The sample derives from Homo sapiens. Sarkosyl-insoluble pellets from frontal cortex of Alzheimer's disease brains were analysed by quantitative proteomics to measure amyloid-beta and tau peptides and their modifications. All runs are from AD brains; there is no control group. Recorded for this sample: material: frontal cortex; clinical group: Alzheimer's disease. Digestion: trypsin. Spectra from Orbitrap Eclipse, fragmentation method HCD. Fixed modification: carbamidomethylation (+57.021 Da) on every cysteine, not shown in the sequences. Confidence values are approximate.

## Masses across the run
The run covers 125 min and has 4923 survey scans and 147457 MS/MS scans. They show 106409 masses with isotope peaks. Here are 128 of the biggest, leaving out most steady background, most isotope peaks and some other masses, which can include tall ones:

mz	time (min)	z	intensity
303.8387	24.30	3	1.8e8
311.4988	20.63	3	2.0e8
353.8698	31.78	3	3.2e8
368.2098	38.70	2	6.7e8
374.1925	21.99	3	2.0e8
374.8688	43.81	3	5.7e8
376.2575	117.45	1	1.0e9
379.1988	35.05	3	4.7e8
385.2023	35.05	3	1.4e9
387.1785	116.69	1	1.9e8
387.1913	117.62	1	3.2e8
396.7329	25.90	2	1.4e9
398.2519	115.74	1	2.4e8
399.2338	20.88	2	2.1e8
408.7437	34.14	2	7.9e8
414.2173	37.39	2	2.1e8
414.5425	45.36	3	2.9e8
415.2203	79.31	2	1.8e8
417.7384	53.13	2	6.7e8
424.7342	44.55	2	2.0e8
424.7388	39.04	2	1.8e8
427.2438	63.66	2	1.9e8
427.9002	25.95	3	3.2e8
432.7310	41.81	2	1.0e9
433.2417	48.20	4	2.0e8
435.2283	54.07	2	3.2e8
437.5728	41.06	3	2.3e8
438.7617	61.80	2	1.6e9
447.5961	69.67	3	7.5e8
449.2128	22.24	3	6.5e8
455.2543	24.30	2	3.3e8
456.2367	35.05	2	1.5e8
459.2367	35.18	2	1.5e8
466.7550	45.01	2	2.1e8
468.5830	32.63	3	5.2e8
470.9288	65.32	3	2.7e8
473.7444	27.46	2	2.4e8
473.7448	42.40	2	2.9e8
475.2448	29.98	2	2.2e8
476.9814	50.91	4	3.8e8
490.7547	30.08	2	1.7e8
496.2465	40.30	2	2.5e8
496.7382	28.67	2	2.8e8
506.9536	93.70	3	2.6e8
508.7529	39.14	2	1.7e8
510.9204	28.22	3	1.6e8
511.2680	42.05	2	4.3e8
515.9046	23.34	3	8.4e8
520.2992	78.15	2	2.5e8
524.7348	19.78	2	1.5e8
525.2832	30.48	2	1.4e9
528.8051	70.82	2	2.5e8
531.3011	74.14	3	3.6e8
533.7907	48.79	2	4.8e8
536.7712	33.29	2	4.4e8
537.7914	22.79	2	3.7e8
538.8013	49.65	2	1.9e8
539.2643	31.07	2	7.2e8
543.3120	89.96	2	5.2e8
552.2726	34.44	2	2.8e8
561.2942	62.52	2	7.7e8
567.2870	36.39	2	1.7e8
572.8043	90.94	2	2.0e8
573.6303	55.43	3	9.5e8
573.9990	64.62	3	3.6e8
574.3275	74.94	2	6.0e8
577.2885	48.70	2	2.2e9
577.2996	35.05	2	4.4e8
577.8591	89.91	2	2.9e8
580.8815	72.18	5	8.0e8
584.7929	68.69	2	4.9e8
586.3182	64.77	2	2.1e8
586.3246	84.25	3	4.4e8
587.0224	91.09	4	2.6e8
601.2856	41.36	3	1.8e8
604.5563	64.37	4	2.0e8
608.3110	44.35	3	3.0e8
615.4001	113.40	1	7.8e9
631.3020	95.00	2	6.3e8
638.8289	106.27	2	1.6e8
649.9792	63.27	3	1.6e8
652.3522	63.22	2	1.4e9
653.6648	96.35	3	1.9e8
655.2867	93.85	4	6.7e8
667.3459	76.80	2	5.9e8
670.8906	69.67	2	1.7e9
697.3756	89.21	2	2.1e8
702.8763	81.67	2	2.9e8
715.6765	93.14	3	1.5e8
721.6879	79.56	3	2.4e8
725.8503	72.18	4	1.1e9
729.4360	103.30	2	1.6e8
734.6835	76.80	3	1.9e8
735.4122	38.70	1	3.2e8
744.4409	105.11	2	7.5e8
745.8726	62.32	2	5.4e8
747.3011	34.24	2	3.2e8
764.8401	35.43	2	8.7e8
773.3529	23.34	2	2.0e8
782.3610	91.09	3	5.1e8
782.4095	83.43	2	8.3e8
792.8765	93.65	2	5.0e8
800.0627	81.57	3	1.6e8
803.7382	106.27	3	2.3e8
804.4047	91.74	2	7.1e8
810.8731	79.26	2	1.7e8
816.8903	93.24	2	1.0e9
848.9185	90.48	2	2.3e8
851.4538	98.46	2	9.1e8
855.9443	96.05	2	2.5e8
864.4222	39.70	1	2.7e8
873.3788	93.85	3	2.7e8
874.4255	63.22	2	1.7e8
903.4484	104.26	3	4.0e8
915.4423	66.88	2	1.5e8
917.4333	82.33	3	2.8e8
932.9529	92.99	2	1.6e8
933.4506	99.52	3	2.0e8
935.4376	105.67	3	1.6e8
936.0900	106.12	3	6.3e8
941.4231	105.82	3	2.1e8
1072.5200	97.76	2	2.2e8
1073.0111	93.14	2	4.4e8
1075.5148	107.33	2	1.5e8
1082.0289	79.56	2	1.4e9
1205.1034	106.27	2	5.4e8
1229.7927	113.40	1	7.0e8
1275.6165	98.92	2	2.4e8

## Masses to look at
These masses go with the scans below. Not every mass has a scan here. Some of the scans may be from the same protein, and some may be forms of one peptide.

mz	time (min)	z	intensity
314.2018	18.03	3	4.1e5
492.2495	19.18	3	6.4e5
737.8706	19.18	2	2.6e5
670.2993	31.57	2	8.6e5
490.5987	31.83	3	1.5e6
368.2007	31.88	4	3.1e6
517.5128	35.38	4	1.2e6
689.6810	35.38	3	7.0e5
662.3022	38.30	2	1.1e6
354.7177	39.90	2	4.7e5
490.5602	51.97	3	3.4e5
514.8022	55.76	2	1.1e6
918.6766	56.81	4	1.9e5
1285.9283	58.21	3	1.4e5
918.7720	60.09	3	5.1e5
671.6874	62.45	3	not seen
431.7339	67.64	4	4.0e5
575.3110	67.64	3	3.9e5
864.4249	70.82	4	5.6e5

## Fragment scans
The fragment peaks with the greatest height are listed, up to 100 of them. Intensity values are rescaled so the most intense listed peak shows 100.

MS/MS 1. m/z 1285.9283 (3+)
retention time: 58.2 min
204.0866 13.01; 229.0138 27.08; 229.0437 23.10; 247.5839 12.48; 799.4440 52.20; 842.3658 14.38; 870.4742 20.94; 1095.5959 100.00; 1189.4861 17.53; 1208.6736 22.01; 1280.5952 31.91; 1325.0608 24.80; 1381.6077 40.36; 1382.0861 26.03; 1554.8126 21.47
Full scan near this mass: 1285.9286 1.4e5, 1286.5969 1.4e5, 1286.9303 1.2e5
Sequence: SPSPSSTAHSYGHSPTTANYGSQTEDLPQAPSGLAAAGR
Probability: 0.60
Source protein: Protein bassoon (BSN, Q9UPA5), if the peptide is right
Labelled peaks:
y9	799.44
y10	870.47
y12	1095.60
y13	1208.67
y26^2	1280.60

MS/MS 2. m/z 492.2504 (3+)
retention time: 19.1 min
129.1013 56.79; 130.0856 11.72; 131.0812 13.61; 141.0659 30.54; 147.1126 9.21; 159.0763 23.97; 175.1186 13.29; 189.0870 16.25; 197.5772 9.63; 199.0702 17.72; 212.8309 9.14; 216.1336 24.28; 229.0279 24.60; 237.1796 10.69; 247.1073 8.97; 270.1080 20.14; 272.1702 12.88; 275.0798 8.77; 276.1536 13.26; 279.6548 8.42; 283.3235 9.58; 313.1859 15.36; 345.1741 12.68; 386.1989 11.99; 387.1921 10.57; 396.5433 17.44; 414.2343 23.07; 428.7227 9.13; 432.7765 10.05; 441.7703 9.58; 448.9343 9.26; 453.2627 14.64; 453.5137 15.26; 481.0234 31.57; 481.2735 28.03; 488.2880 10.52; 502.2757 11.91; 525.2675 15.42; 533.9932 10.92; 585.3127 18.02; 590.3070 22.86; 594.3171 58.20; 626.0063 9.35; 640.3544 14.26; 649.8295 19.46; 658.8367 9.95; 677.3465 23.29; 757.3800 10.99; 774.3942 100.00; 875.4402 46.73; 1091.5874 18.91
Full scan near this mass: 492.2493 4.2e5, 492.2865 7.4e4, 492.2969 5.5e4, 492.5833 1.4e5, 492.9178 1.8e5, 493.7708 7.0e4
Sequence: ASEPSKTPSSVQEK
Probability: 0.99
Source protein: Protein bassoon (BSN, Q9UPA5)
Labelled peaks:
y1-H2O	129.10
y1-NH3	130.09
a2	131.08
b2-H2O	141.07
y1	147.11
b2	159.08
int SK	216.13
b3-H2O	270.11
y2	276.15
int PSK	313.19
y3-H2O	386.20
y3-NH3	387.19
y11^3	396.54
int PSKT	414.23
y9^2	502.28
y11-H2O^2	585.31
y5	590.31
y11^2	594.32
y12-H2O^2	649.83
y12^2	658.84
y6	677.35
y7-NH3	757.38
y7	774.39
y8	875.44

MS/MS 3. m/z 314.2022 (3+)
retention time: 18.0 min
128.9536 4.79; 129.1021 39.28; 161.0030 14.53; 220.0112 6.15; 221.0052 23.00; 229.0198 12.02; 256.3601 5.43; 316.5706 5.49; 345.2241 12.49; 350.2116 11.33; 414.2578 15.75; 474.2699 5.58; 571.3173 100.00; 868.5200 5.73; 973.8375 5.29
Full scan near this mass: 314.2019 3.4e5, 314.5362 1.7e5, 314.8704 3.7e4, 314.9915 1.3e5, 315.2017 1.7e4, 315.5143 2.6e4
Sequence: LKKPEAVR
Probability: 0.99
Source protein: Protein SGT1 homolog (SUGT1, Q9Y2Z0)
Labelled peaks:
y3	345.22
y6^2	350.21
y7^2	414.26
y4	474.27
y5	571.32

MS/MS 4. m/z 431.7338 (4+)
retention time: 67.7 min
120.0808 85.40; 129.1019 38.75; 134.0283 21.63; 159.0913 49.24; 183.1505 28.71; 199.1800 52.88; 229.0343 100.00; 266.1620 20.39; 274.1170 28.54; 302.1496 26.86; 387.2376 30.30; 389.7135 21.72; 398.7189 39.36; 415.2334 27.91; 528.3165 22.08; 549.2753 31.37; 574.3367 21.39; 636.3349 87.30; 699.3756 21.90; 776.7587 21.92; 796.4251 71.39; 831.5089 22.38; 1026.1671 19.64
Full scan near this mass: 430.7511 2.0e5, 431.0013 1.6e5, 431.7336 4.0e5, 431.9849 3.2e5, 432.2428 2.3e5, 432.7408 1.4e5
Sequence: FGPLIVDWPHKAESK
Probability: 0.90
Source protein: Cytoplasmic polyadenylation element-binding protein 4 (CPEB4, Q17RY0)
Labelled peaks:
Imm-F	120.08
y1-H2O	129.10
Imm-W	159.09
int HK	266.16
b3	302.15
a4	387.24
y7-H2O^2	389.71
y7^2	398.72
b4	415.23
b5	528.32
y9^2	549.28
y6	699.38
y7	796.43

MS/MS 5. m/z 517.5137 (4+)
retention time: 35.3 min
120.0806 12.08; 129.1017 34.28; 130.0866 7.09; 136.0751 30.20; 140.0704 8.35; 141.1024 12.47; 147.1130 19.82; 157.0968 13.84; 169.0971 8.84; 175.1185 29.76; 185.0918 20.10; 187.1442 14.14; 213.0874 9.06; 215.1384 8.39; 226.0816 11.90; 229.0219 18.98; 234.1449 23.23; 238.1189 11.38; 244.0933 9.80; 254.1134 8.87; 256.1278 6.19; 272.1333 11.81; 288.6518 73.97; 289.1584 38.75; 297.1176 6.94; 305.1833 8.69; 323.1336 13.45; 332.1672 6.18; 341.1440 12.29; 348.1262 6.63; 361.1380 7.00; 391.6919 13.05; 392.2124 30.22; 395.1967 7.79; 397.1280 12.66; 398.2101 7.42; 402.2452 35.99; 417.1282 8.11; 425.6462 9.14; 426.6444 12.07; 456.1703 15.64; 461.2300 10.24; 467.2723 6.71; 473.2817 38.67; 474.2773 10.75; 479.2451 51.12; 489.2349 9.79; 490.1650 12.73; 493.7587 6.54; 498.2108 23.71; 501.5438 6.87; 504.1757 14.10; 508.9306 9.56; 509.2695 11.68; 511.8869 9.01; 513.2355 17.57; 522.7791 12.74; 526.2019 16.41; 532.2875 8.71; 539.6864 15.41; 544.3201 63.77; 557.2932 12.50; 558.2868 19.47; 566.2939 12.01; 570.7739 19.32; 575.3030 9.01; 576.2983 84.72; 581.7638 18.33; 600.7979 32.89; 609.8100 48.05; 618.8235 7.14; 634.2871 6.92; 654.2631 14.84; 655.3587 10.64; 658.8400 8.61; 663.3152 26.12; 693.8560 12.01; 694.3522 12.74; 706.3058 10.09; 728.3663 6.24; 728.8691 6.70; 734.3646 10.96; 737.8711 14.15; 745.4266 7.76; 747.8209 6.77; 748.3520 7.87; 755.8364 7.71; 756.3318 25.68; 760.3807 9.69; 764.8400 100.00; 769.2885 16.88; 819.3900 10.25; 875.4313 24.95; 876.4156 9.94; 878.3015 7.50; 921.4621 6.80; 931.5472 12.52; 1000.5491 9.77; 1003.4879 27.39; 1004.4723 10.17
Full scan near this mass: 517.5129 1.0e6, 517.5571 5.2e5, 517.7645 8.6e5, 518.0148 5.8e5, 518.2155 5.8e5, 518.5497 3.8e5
Sequence: ETQDPLKLHSSPASPSSASK
Probability: 0.99
Source protein: Protein bassoon (BSN, Q9UPA5)
Labelled peaks:
y1-H2O	129.10
y1-NH3	130.09
y1	147.11
b2-H2O	213.09
y2	234.14
int SPA-H2O	238.12
int SPA	256.13
y6^2	288.65
y3	305.18
y7^2	332.17
b3-H2O	341.14
y4	392.21
b4-H2O	456.17
y5-H2O	461.23
y5	479.25
b9-H2O^2	522.78
y6-H2O	558.29
b10-H2O^2	566.29
b10^2	575.30
y6	576.30
b11-H2O^2	609.81
b11^2	618.82
b12-NH3^2	658.84
b13-H2O^2	693.86
b13-NH3^2	694.35
y8	734.36
b14-NH3^2	737.87

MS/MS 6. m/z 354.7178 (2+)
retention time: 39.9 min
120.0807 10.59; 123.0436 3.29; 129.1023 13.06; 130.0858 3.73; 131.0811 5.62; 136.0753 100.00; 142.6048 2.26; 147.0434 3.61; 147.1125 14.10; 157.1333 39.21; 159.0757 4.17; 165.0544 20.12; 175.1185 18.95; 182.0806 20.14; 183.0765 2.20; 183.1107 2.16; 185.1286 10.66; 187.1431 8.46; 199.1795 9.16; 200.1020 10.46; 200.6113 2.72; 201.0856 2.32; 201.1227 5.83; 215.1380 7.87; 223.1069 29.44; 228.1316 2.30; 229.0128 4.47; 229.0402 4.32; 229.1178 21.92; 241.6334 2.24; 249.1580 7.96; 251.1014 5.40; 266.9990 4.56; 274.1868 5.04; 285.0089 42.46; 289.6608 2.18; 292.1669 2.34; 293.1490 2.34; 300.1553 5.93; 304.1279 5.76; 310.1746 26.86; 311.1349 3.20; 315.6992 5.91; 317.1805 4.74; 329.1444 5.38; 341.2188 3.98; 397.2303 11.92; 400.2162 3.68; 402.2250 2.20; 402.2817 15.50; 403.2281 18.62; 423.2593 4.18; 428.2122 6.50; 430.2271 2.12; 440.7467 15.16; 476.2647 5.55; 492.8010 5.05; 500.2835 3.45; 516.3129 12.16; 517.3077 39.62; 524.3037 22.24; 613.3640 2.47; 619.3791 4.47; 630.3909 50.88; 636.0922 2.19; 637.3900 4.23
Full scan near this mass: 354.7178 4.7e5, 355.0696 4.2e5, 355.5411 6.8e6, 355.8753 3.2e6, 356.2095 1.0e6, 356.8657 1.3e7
Sequence: no peptide assigned

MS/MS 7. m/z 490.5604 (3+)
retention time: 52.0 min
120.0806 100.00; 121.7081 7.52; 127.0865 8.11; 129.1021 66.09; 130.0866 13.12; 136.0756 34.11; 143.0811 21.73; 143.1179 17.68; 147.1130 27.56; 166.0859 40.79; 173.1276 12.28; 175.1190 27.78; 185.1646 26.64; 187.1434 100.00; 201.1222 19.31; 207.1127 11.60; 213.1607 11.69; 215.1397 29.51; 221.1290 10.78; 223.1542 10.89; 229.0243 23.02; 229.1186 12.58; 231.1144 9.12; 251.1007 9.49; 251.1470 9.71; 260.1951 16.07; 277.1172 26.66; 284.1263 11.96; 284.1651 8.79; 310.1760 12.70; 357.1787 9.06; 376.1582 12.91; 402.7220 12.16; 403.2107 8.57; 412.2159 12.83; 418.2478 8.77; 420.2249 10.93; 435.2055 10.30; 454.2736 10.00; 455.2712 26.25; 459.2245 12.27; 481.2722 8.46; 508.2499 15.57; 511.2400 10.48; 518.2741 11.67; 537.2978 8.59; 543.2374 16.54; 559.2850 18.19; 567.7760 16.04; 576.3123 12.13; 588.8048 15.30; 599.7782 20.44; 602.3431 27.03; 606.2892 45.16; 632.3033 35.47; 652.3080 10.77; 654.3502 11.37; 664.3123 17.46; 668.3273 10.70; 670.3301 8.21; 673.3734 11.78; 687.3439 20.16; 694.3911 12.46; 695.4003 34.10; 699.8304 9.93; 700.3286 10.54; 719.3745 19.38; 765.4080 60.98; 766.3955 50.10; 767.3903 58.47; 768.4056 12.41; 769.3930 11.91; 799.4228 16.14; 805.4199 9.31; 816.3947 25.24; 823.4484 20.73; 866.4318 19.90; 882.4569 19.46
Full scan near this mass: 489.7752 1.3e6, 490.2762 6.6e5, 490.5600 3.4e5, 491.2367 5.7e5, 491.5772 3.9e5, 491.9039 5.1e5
Sequence: AAELTDEDFM[+15.9949]RR
Probability: 0.90
Source protein: Protein bassoon (BSN, Q9UPA5)
Labelled peaks:
Imm-F	120.08
b2	143.08
y1	175.12
y3-NH3^2	231.11
y6^2	435.21
y8-CH4SO^2	511.24
y8^2	543.24
y9^2	599.78
y10-CH4SO^2	632.30
y10^2	664.31
y11^2	699.83
y11^2 M+1	700.33

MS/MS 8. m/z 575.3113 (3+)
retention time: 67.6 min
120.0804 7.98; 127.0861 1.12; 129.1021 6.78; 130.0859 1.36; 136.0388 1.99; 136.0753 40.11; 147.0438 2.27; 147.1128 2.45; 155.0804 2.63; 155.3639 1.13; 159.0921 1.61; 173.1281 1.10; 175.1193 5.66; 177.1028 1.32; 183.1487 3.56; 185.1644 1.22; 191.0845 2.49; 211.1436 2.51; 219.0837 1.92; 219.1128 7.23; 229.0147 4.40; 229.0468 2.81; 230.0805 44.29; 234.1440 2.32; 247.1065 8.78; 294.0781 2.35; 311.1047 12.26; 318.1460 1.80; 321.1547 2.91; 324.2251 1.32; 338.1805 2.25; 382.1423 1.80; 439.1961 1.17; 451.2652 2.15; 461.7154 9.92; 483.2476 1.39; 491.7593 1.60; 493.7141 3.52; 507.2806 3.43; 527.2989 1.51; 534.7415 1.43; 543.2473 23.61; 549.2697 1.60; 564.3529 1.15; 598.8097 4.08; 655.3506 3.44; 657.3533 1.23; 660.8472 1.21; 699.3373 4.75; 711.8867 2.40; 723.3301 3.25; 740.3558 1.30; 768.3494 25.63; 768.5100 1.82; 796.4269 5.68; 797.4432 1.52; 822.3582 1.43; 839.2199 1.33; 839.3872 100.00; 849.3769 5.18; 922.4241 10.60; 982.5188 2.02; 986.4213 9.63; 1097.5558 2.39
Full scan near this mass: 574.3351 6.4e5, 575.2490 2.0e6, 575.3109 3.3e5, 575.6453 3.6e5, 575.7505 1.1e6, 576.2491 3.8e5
Sequence: FGPLIVDWPHKAESK
Probability: 0.90
Source protein: Cytoplasmic polyadenylation element-binding protein 4 (CPEB4, Q17RY0)
Labelled peaks:
Imm-F	120.08
y1-H2O	129.10
y1-NH3	130.09
y1	147.11
Imm-W	159.09
a2	177.10
y2	234.14
y8-NH3^2	483.25
y8^2	491.76
y13^3	507.28
y9^2	549.27
y10^2	598.81
y11^2	655.35
y12^2	711.89
y7	796.43
y8	982.52
y9	1097.56

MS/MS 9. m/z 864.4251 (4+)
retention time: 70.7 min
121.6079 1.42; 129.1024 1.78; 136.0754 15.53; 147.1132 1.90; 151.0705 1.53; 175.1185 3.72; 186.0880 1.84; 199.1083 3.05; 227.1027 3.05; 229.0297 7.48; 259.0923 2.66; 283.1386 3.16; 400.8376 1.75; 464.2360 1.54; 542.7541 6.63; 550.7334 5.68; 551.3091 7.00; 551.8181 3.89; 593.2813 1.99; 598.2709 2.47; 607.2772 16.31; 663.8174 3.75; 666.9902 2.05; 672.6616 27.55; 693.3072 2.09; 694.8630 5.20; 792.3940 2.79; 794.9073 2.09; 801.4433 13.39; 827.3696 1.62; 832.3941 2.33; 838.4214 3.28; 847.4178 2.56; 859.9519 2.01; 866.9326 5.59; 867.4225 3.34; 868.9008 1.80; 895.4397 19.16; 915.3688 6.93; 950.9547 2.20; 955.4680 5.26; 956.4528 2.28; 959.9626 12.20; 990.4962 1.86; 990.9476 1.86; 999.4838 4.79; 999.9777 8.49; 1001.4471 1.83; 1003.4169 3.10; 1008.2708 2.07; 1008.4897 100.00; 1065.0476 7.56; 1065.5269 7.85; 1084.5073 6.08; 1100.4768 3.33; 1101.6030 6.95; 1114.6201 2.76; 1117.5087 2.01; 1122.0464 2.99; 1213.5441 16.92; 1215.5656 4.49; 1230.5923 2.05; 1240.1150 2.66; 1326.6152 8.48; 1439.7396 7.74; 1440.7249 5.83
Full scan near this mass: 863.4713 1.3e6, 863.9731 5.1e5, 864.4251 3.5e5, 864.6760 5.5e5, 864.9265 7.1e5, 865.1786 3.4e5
Sequence: LPHNATTGYEELLPEGGSAEATDGSGTLQGGLRR
Probability: 0.90
Source protein: Protein bassoon (BSN, Q9UPA5)
Labelled peaks:
Imm-Y	136.08
y1	175.12
int NA	186.09
int PE-CO	199.11
int PE	227.10
int EE	259.09
b10^2	542.75
y11^2	551.31
b11-H2O^2	598.27
b11^2	607.28
b12^2	663.82
y21^3	672.66
y14^2	694.86
b8	792.39
y16^2	794.91
y17^2	838.42
y18^2	866.93
y19^2	895.44
y20-H2O^2	950.95
b9	955.47
y20^2	959.96
y21-H2O^2	999.48
y21-NH3^2	999.98
y21^2	1008.49
b10	1084.51
y11	1101.60
b11	1213.54
b12	1326.62

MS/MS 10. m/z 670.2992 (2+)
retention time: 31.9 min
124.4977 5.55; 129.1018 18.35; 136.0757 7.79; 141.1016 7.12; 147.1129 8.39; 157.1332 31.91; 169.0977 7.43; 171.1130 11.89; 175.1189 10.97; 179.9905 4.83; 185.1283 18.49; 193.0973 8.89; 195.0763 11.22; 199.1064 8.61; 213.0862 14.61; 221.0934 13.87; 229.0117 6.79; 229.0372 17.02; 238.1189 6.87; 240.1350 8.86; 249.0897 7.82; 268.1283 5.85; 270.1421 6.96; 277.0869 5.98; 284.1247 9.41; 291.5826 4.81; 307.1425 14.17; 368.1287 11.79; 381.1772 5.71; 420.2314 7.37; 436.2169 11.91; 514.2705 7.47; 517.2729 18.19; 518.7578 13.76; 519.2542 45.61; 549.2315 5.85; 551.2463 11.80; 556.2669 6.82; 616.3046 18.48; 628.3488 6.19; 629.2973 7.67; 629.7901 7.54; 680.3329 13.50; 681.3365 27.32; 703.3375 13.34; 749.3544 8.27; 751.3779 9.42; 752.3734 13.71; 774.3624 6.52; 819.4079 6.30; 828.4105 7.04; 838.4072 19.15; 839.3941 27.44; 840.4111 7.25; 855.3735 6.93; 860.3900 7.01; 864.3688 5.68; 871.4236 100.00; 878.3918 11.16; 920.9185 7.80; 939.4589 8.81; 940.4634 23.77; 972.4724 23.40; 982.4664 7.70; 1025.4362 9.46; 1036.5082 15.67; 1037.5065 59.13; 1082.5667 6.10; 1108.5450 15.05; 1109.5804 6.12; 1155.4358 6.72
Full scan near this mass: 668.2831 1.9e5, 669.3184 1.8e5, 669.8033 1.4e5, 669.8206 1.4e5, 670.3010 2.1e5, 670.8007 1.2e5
Sequence: GYM[+15.9949]TPASPAGSER
Probability: 0.99
Source protein: Protein bassoon (BSN, Q9UPA5)
Labelled peaks:
Imm-Y	136.08
y1	175.12
a2	193.10
b2	221.09
b3	368.13
y9^2	436.22
y5	519.25
y11-H2O^2	551.25
y6	616.30
y7	703.34
y8	774.36
y9	871.42
y10	972.47
Likely co-fragmented peptide: ETAPTSAYSSPAR (2+), giving y5 517.27, y6 680.33, y7 751.38, y8 838.41, y9 939.46, y10 1036.51

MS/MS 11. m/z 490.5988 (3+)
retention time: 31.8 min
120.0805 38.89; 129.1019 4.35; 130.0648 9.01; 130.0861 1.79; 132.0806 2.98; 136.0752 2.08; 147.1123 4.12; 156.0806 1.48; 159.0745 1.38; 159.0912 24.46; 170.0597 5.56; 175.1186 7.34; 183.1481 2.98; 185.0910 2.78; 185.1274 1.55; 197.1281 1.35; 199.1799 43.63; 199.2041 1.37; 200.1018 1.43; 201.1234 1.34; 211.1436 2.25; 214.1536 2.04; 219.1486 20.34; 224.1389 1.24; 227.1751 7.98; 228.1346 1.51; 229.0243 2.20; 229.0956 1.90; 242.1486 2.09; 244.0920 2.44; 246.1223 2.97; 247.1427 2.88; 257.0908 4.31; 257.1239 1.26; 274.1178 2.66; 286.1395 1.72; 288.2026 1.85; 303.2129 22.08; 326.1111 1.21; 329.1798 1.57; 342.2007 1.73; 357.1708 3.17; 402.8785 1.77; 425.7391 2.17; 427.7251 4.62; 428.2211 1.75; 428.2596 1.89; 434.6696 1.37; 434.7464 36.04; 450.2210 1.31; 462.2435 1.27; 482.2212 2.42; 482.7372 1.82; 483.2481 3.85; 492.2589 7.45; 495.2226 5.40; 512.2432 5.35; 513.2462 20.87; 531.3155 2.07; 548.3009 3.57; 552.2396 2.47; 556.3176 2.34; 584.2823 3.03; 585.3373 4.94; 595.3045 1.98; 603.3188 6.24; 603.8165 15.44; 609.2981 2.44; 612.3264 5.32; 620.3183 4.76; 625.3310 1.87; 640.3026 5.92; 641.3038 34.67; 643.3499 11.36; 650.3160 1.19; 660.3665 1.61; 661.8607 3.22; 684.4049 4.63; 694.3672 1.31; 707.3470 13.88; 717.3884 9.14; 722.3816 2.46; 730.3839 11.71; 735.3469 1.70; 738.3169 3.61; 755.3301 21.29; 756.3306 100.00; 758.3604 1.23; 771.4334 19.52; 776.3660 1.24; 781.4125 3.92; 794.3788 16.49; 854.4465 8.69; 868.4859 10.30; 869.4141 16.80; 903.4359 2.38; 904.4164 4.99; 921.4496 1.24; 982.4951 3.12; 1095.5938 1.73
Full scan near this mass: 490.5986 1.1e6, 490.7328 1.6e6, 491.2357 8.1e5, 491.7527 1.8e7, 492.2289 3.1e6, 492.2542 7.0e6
Sequence: FVQLQHGEIDKR
Probability: 0.99
Source protein: Cytoplasmic polyadenylation element-binding protein 4 (CPEB4, Q17RY0)
Labelled peaks:
Imm-F	120.08
y1	175.12
a2	219.15
b2	247.14
y2	303.21
y7^2	427.73
y8-NH3^2	483.25
y4	531.32
y9^2	548.30
b10^2	584.28
y10-H2O^2	603.32
y10-NH3^2	603.82
y10^2	612.33
y5	660.37
y11^2	661.86
y6	717.39
y7	854.45
b8-H2O	921.45
y8	982.50
y9	1095.59
Likely co-fragmented peptide: IPSVSTHIK (2+), giving y1 147.11, b2 211.14, y5 585.34, y6 684.40, b7 722.38, y7 771.43, y8 868.49

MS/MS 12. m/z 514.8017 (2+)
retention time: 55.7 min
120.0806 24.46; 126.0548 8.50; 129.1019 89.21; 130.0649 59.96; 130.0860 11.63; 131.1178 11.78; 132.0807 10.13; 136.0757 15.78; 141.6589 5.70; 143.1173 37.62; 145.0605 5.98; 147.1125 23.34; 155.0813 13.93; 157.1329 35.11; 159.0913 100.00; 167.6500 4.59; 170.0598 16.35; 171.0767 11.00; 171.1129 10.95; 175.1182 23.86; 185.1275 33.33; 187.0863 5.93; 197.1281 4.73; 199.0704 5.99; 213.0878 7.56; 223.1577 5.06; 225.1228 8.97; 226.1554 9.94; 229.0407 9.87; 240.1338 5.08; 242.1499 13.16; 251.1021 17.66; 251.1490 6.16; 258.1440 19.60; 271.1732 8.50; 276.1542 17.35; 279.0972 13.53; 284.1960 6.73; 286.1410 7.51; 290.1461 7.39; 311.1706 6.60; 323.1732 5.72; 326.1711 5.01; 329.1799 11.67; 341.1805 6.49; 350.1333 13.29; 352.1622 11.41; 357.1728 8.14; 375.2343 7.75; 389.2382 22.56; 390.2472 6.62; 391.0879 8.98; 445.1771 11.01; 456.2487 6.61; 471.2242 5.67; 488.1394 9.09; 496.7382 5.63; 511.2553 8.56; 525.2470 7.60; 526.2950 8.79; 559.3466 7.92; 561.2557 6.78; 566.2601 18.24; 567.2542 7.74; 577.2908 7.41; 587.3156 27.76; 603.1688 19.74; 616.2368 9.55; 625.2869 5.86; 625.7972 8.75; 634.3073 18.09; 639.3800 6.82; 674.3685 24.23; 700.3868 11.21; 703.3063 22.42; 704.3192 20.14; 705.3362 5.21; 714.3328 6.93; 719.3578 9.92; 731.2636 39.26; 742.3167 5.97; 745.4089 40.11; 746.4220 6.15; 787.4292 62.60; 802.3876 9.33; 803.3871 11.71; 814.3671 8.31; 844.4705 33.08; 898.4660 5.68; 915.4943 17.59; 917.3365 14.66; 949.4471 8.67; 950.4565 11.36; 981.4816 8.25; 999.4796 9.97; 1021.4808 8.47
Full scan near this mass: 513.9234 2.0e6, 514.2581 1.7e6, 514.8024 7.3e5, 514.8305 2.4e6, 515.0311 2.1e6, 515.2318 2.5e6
Sequence: LAVADAVIEK
Probability: 0.99
Source protein: Tryptophan--tRNA ligase, mitochondrial (WARS2, Q9UGM6)
Labelled peaks:
y1-H2O	129.10
y1-NH3	130.09
y1	147.11
a2	157.13
b2	185.13
int AVA	242.15
y2-H2O	258.14
y5-H2O^2	271.17
y2	276.15
b3	284.20
int VAD	286.14
y6-NH3^2	329.18
int AVAD	357.17
y3	389.24
y5	559.35
y6	674.37
y7	745.41
y8	844.47

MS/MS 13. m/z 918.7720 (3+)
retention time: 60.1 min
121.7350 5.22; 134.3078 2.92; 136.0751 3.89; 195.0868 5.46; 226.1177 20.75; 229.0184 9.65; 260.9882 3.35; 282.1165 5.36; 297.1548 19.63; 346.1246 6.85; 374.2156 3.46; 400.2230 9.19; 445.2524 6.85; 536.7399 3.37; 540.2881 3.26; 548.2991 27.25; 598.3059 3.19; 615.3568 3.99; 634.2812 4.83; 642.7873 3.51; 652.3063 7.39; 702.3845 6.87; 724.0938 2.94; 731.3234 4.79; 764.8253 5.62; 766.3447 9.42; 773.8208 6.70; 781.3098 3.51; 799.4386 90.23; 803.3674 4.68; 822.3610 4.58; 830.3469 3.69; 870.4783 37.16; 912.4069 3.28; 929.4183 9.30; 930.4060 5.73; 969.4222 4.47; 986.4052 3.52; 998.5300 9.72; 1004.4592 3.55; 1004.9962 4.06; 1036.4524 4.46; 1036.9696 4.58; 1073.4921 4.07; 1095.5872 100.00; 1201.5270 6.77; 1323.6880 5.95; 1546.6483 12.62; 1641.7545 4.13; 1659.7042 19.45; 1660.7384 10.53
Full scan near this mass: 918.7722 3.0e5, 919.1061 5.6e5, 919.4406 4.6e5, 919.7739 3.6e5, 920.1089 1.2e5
Sequence: GHSPTTANYGSQTEDLPQAPSGLAAAGR
Probability: 0.99
Source protein: Protein bassoon (BSN, Q9UPA5)
Labelled peaks:
Imm-Y	136.08
b2	195.09
int PQ	226.12
b3	282.12
int PQA	297.15
int TED	346.12
y4	374.22
y9^2	400.22
y5	445.25
y12^2	548.30
y7	615.36
b13-H2O^2	642.79
b7	652.31
y8	702.38
b15-H2O^2	764.83
b8	766.34
b15^2	773.82
y9	799.44
y10	870.48
b9	929.42
b10-NH3	969.42
y11	998.53
y12	1095.59
b12	1201.53
y14	1323.69
b15	1546.65
b16	1659.70

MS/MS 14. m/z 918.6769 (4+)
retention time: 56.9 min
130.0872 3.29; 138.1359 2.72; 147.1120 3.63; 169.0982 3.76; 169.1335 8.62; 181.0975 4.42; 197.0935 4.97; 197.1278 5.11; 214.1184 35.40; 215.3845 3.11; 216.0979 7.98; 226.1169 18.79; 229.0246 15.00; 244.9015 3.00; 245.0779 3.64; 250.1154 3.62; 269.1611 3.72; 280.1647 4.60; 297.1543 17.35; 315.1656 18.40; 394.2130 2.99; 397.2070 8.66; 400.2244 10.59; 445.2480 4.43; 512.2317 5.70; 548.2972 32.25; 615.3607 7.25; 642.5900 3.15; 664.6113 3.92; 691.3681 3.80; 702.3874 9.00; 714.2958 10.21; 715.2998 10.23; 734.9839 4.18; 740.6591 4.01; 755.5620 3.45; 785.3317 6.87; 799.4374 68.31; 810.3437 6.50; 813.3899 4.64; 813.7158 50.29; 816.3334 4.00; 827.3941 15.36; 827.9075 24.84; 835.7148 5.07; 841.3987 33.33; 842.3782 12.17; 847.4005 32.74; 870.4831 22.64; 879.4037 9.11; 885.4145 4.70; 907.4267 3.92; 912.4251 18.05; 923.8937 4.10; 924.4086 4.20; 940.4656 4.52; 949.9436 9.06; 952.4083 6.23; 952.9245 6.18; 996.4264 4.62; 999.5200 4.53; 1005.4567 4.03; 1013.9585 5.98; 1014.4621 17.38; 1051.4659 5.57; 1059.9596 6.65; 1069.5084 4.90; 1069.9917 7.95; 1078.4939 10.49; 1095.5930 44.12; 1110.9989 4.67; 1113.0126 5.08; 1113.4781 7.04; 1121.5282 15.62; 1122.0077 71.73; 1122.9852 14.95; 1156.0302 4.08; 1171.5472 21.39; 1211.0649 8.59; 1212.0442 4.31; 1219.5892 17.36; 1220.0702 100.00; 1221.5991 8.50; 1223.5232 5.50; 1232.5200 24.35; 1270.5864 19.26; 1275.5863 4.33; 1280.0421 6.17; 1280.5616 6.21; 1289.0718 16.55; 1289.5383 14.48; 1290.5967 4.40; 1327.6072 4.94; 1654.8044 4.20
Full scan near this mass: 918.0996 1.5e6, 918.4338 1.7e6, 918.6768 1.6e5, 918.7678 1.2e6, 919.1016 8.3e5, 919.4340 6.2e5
Relative to scan 13, the neutral mass is about 917.38 Da heavier. The peaks in common include that scan's y5, y7, y8, y9, y9^2, y10, y12 and y12^2. Shifted by that mass, divided by the ion's charge: that scan's b15^2 to 1232.52 (b24^2 here).
Sequence: SPSSTAHSYGHSPTTANYGSQTEDLPQAPSGLAAAGR
Probability: 0.90
Source protein: Protein bassoon (BSN, Q9UPA5)
Labelled peaks:
int AAA	214.12
int PQA	297.15
y9^2	400.22
y5	445.25
y12^2	548.30
y7	615.36
y8	702.39
b22^3	740.66
y9	799.44
b17^2	842.38
y10	870.48
b18^2	923.89
b19^2	952.41
b21-NH3^2	1051.47
b21^2	1059.96
y12	1095.59
b24-H2O^2	1223.52
b24^2	1232.52
b25-H2O^2	1280.04
b25-NH3^2	1280.56
b25^2	1289.07

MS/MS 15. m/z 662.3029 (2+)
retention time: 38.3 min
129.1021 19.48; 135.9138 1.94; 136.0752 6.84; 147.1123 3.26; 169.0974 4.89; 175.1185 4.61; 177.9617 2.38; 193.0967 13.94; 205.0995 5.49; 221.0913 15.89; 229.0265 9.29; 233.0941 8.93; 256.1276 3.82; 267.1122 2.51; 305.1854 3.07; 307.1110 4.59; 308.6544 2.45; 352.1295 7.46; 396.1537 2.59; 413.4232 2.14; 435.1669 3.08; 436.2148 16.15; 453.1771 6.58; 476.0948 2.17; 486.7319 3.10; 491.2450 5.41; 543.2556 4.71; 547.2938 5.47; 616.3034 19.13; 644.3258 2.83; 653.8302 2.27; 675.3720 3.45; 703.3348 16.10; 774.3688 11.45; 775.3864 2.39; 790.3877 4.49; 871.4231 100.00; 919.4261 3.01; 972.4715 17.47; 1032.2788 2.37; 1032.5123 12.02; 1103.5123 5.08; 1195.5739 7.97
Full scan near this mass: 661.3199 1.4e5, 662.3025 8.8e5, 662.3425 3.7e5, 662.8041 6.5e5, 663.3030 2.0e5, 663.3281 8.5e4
Relative to scan 10, the neutral mass is about 15.99 Da lighter. Recurring here: that scan's b2, y1, y6, y7, y8, y9, y9^2 and y10. Moved by the same mass: that scan's b3 to 352.13.
Sequence: GYMTPASPAGSER
Probability: 0.99
Source protein: Protein bassoon (BSN, Q9UPA5)
Labelled peaks:
Imm-Y	136.08
int PA	169.10
y1	175.12
a2	193.10
int MT-CO	205.10
b2	221.09
int MT	233.09
int PAS	256.13
y6^2	308.65
b3	352.13
b4-H2O	435.17
y9^2	436.21
b4	453.18
y11-H2O^2	543.26
y6	616.30
y7	703.33
y8	774.37
y9	871.42
y10	972.47
y11	1103.51

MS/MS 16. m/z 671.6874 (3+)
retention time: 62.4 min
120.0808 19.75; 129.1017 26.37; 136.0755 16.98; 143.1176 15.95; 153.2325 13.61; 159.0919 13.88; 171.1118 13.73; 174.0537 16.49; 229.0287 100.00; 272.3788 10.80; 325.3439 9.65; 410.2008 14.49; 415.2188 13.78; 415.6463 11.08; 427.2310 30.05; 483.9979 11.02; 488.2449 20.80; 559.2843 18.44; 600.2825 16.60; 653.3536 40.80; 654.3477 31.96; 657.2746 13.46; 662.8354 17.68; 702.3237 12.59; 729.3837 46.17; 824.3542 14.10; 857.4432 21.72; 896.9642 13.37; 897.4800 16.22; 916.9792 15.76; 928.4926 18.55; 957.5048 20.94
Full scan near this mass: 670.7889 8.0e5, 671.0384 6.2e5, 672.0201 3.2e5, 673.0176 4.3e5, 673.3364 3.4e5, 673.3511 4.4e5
Sequence: VGSSM[+15.9949]RPLLQAQGLAPSER
Probability: 0.90
Source protein: Protein bassoon (BSN, Q9UPA5)
Labelled peaks:
a2	129.10
y4	488.24
y5	559.28
y6-H2O	654.35
b13-NH3^2	662.84
y7	729.38
y8	857.44
y9	928.49
b9	957.50

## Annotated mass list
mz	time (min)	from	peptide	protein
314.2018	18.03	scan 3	LKKPEAVR	SUGT1
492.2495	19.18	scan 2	ASEPSKTPSSVQEK	BSN
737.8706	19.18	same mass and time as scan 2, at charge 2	ASEPSKTPSSVQEK	BSN
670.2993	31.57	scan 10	GYM[+15.9949]TPASPAGSER	BSN
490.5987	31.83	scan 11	FVQLQHGEIDKR	CPEB4
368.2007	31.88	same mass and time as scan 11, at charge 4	FVQLQHGEIDKR	CPEB4
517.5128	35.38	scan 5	ETQDPLKLHSSPASPSSASK	BSN
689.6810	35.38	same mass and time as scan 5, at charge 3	ETQDPLKLHSSPASPSSASK	BSN
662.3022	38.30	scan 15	GYMTPASPAGSER	BSN
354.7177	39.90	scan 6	no label	-
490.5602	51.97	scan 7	AAELTDEDFM[+15.9949]RR	BSN
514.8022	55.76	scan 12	LAVADAVIEK	WARS2
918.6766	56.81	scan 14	SPSSTAHSYGHSPTTANYGSQTEDLPQAPSGLAAAGR	BSN
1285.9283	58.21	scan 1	SPSPSSTAHSYGHSPTTANYGSQTEDLPQAPSGLAAAGR (uncertain)	BSN, if the peptide is right
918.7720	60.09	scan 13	GHSPTTANYGSQTEDLPQAPSGLAAAGR	BSN
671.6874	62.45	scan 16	VGSSM[+15.9949]RPLLQAQGLAPSER	BSN
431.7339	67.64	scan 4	FGPLIVDWPHKAESK	CPEB4
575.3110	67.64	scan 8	FGPLIVDWPHKAESK	CPEB4
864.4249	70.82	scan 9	LPHNATTGYEELLPEGGSAEATDGSGTLQGGLRR	BSN

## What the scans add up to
- Scans 2, 5, 7, 9, 10, 13, 14, 15 and 16: 8 peptides of Protein bassoon (BSN, Q9UPA5). These scans cover residues 595-608, 727-745, 834-845, 897-930, 1349-1368, 1396-1408 and 1411-1447 of its 3926 residues. Scan 1 may belong here too.
- Scans 4, 8 and 11: 2 peptides of Cytoplasmic polyadenylation element-binding protein 4 (CPEB4, Q17RY0). These scans cover residues 495-509 and 643-654 of its 729 residues.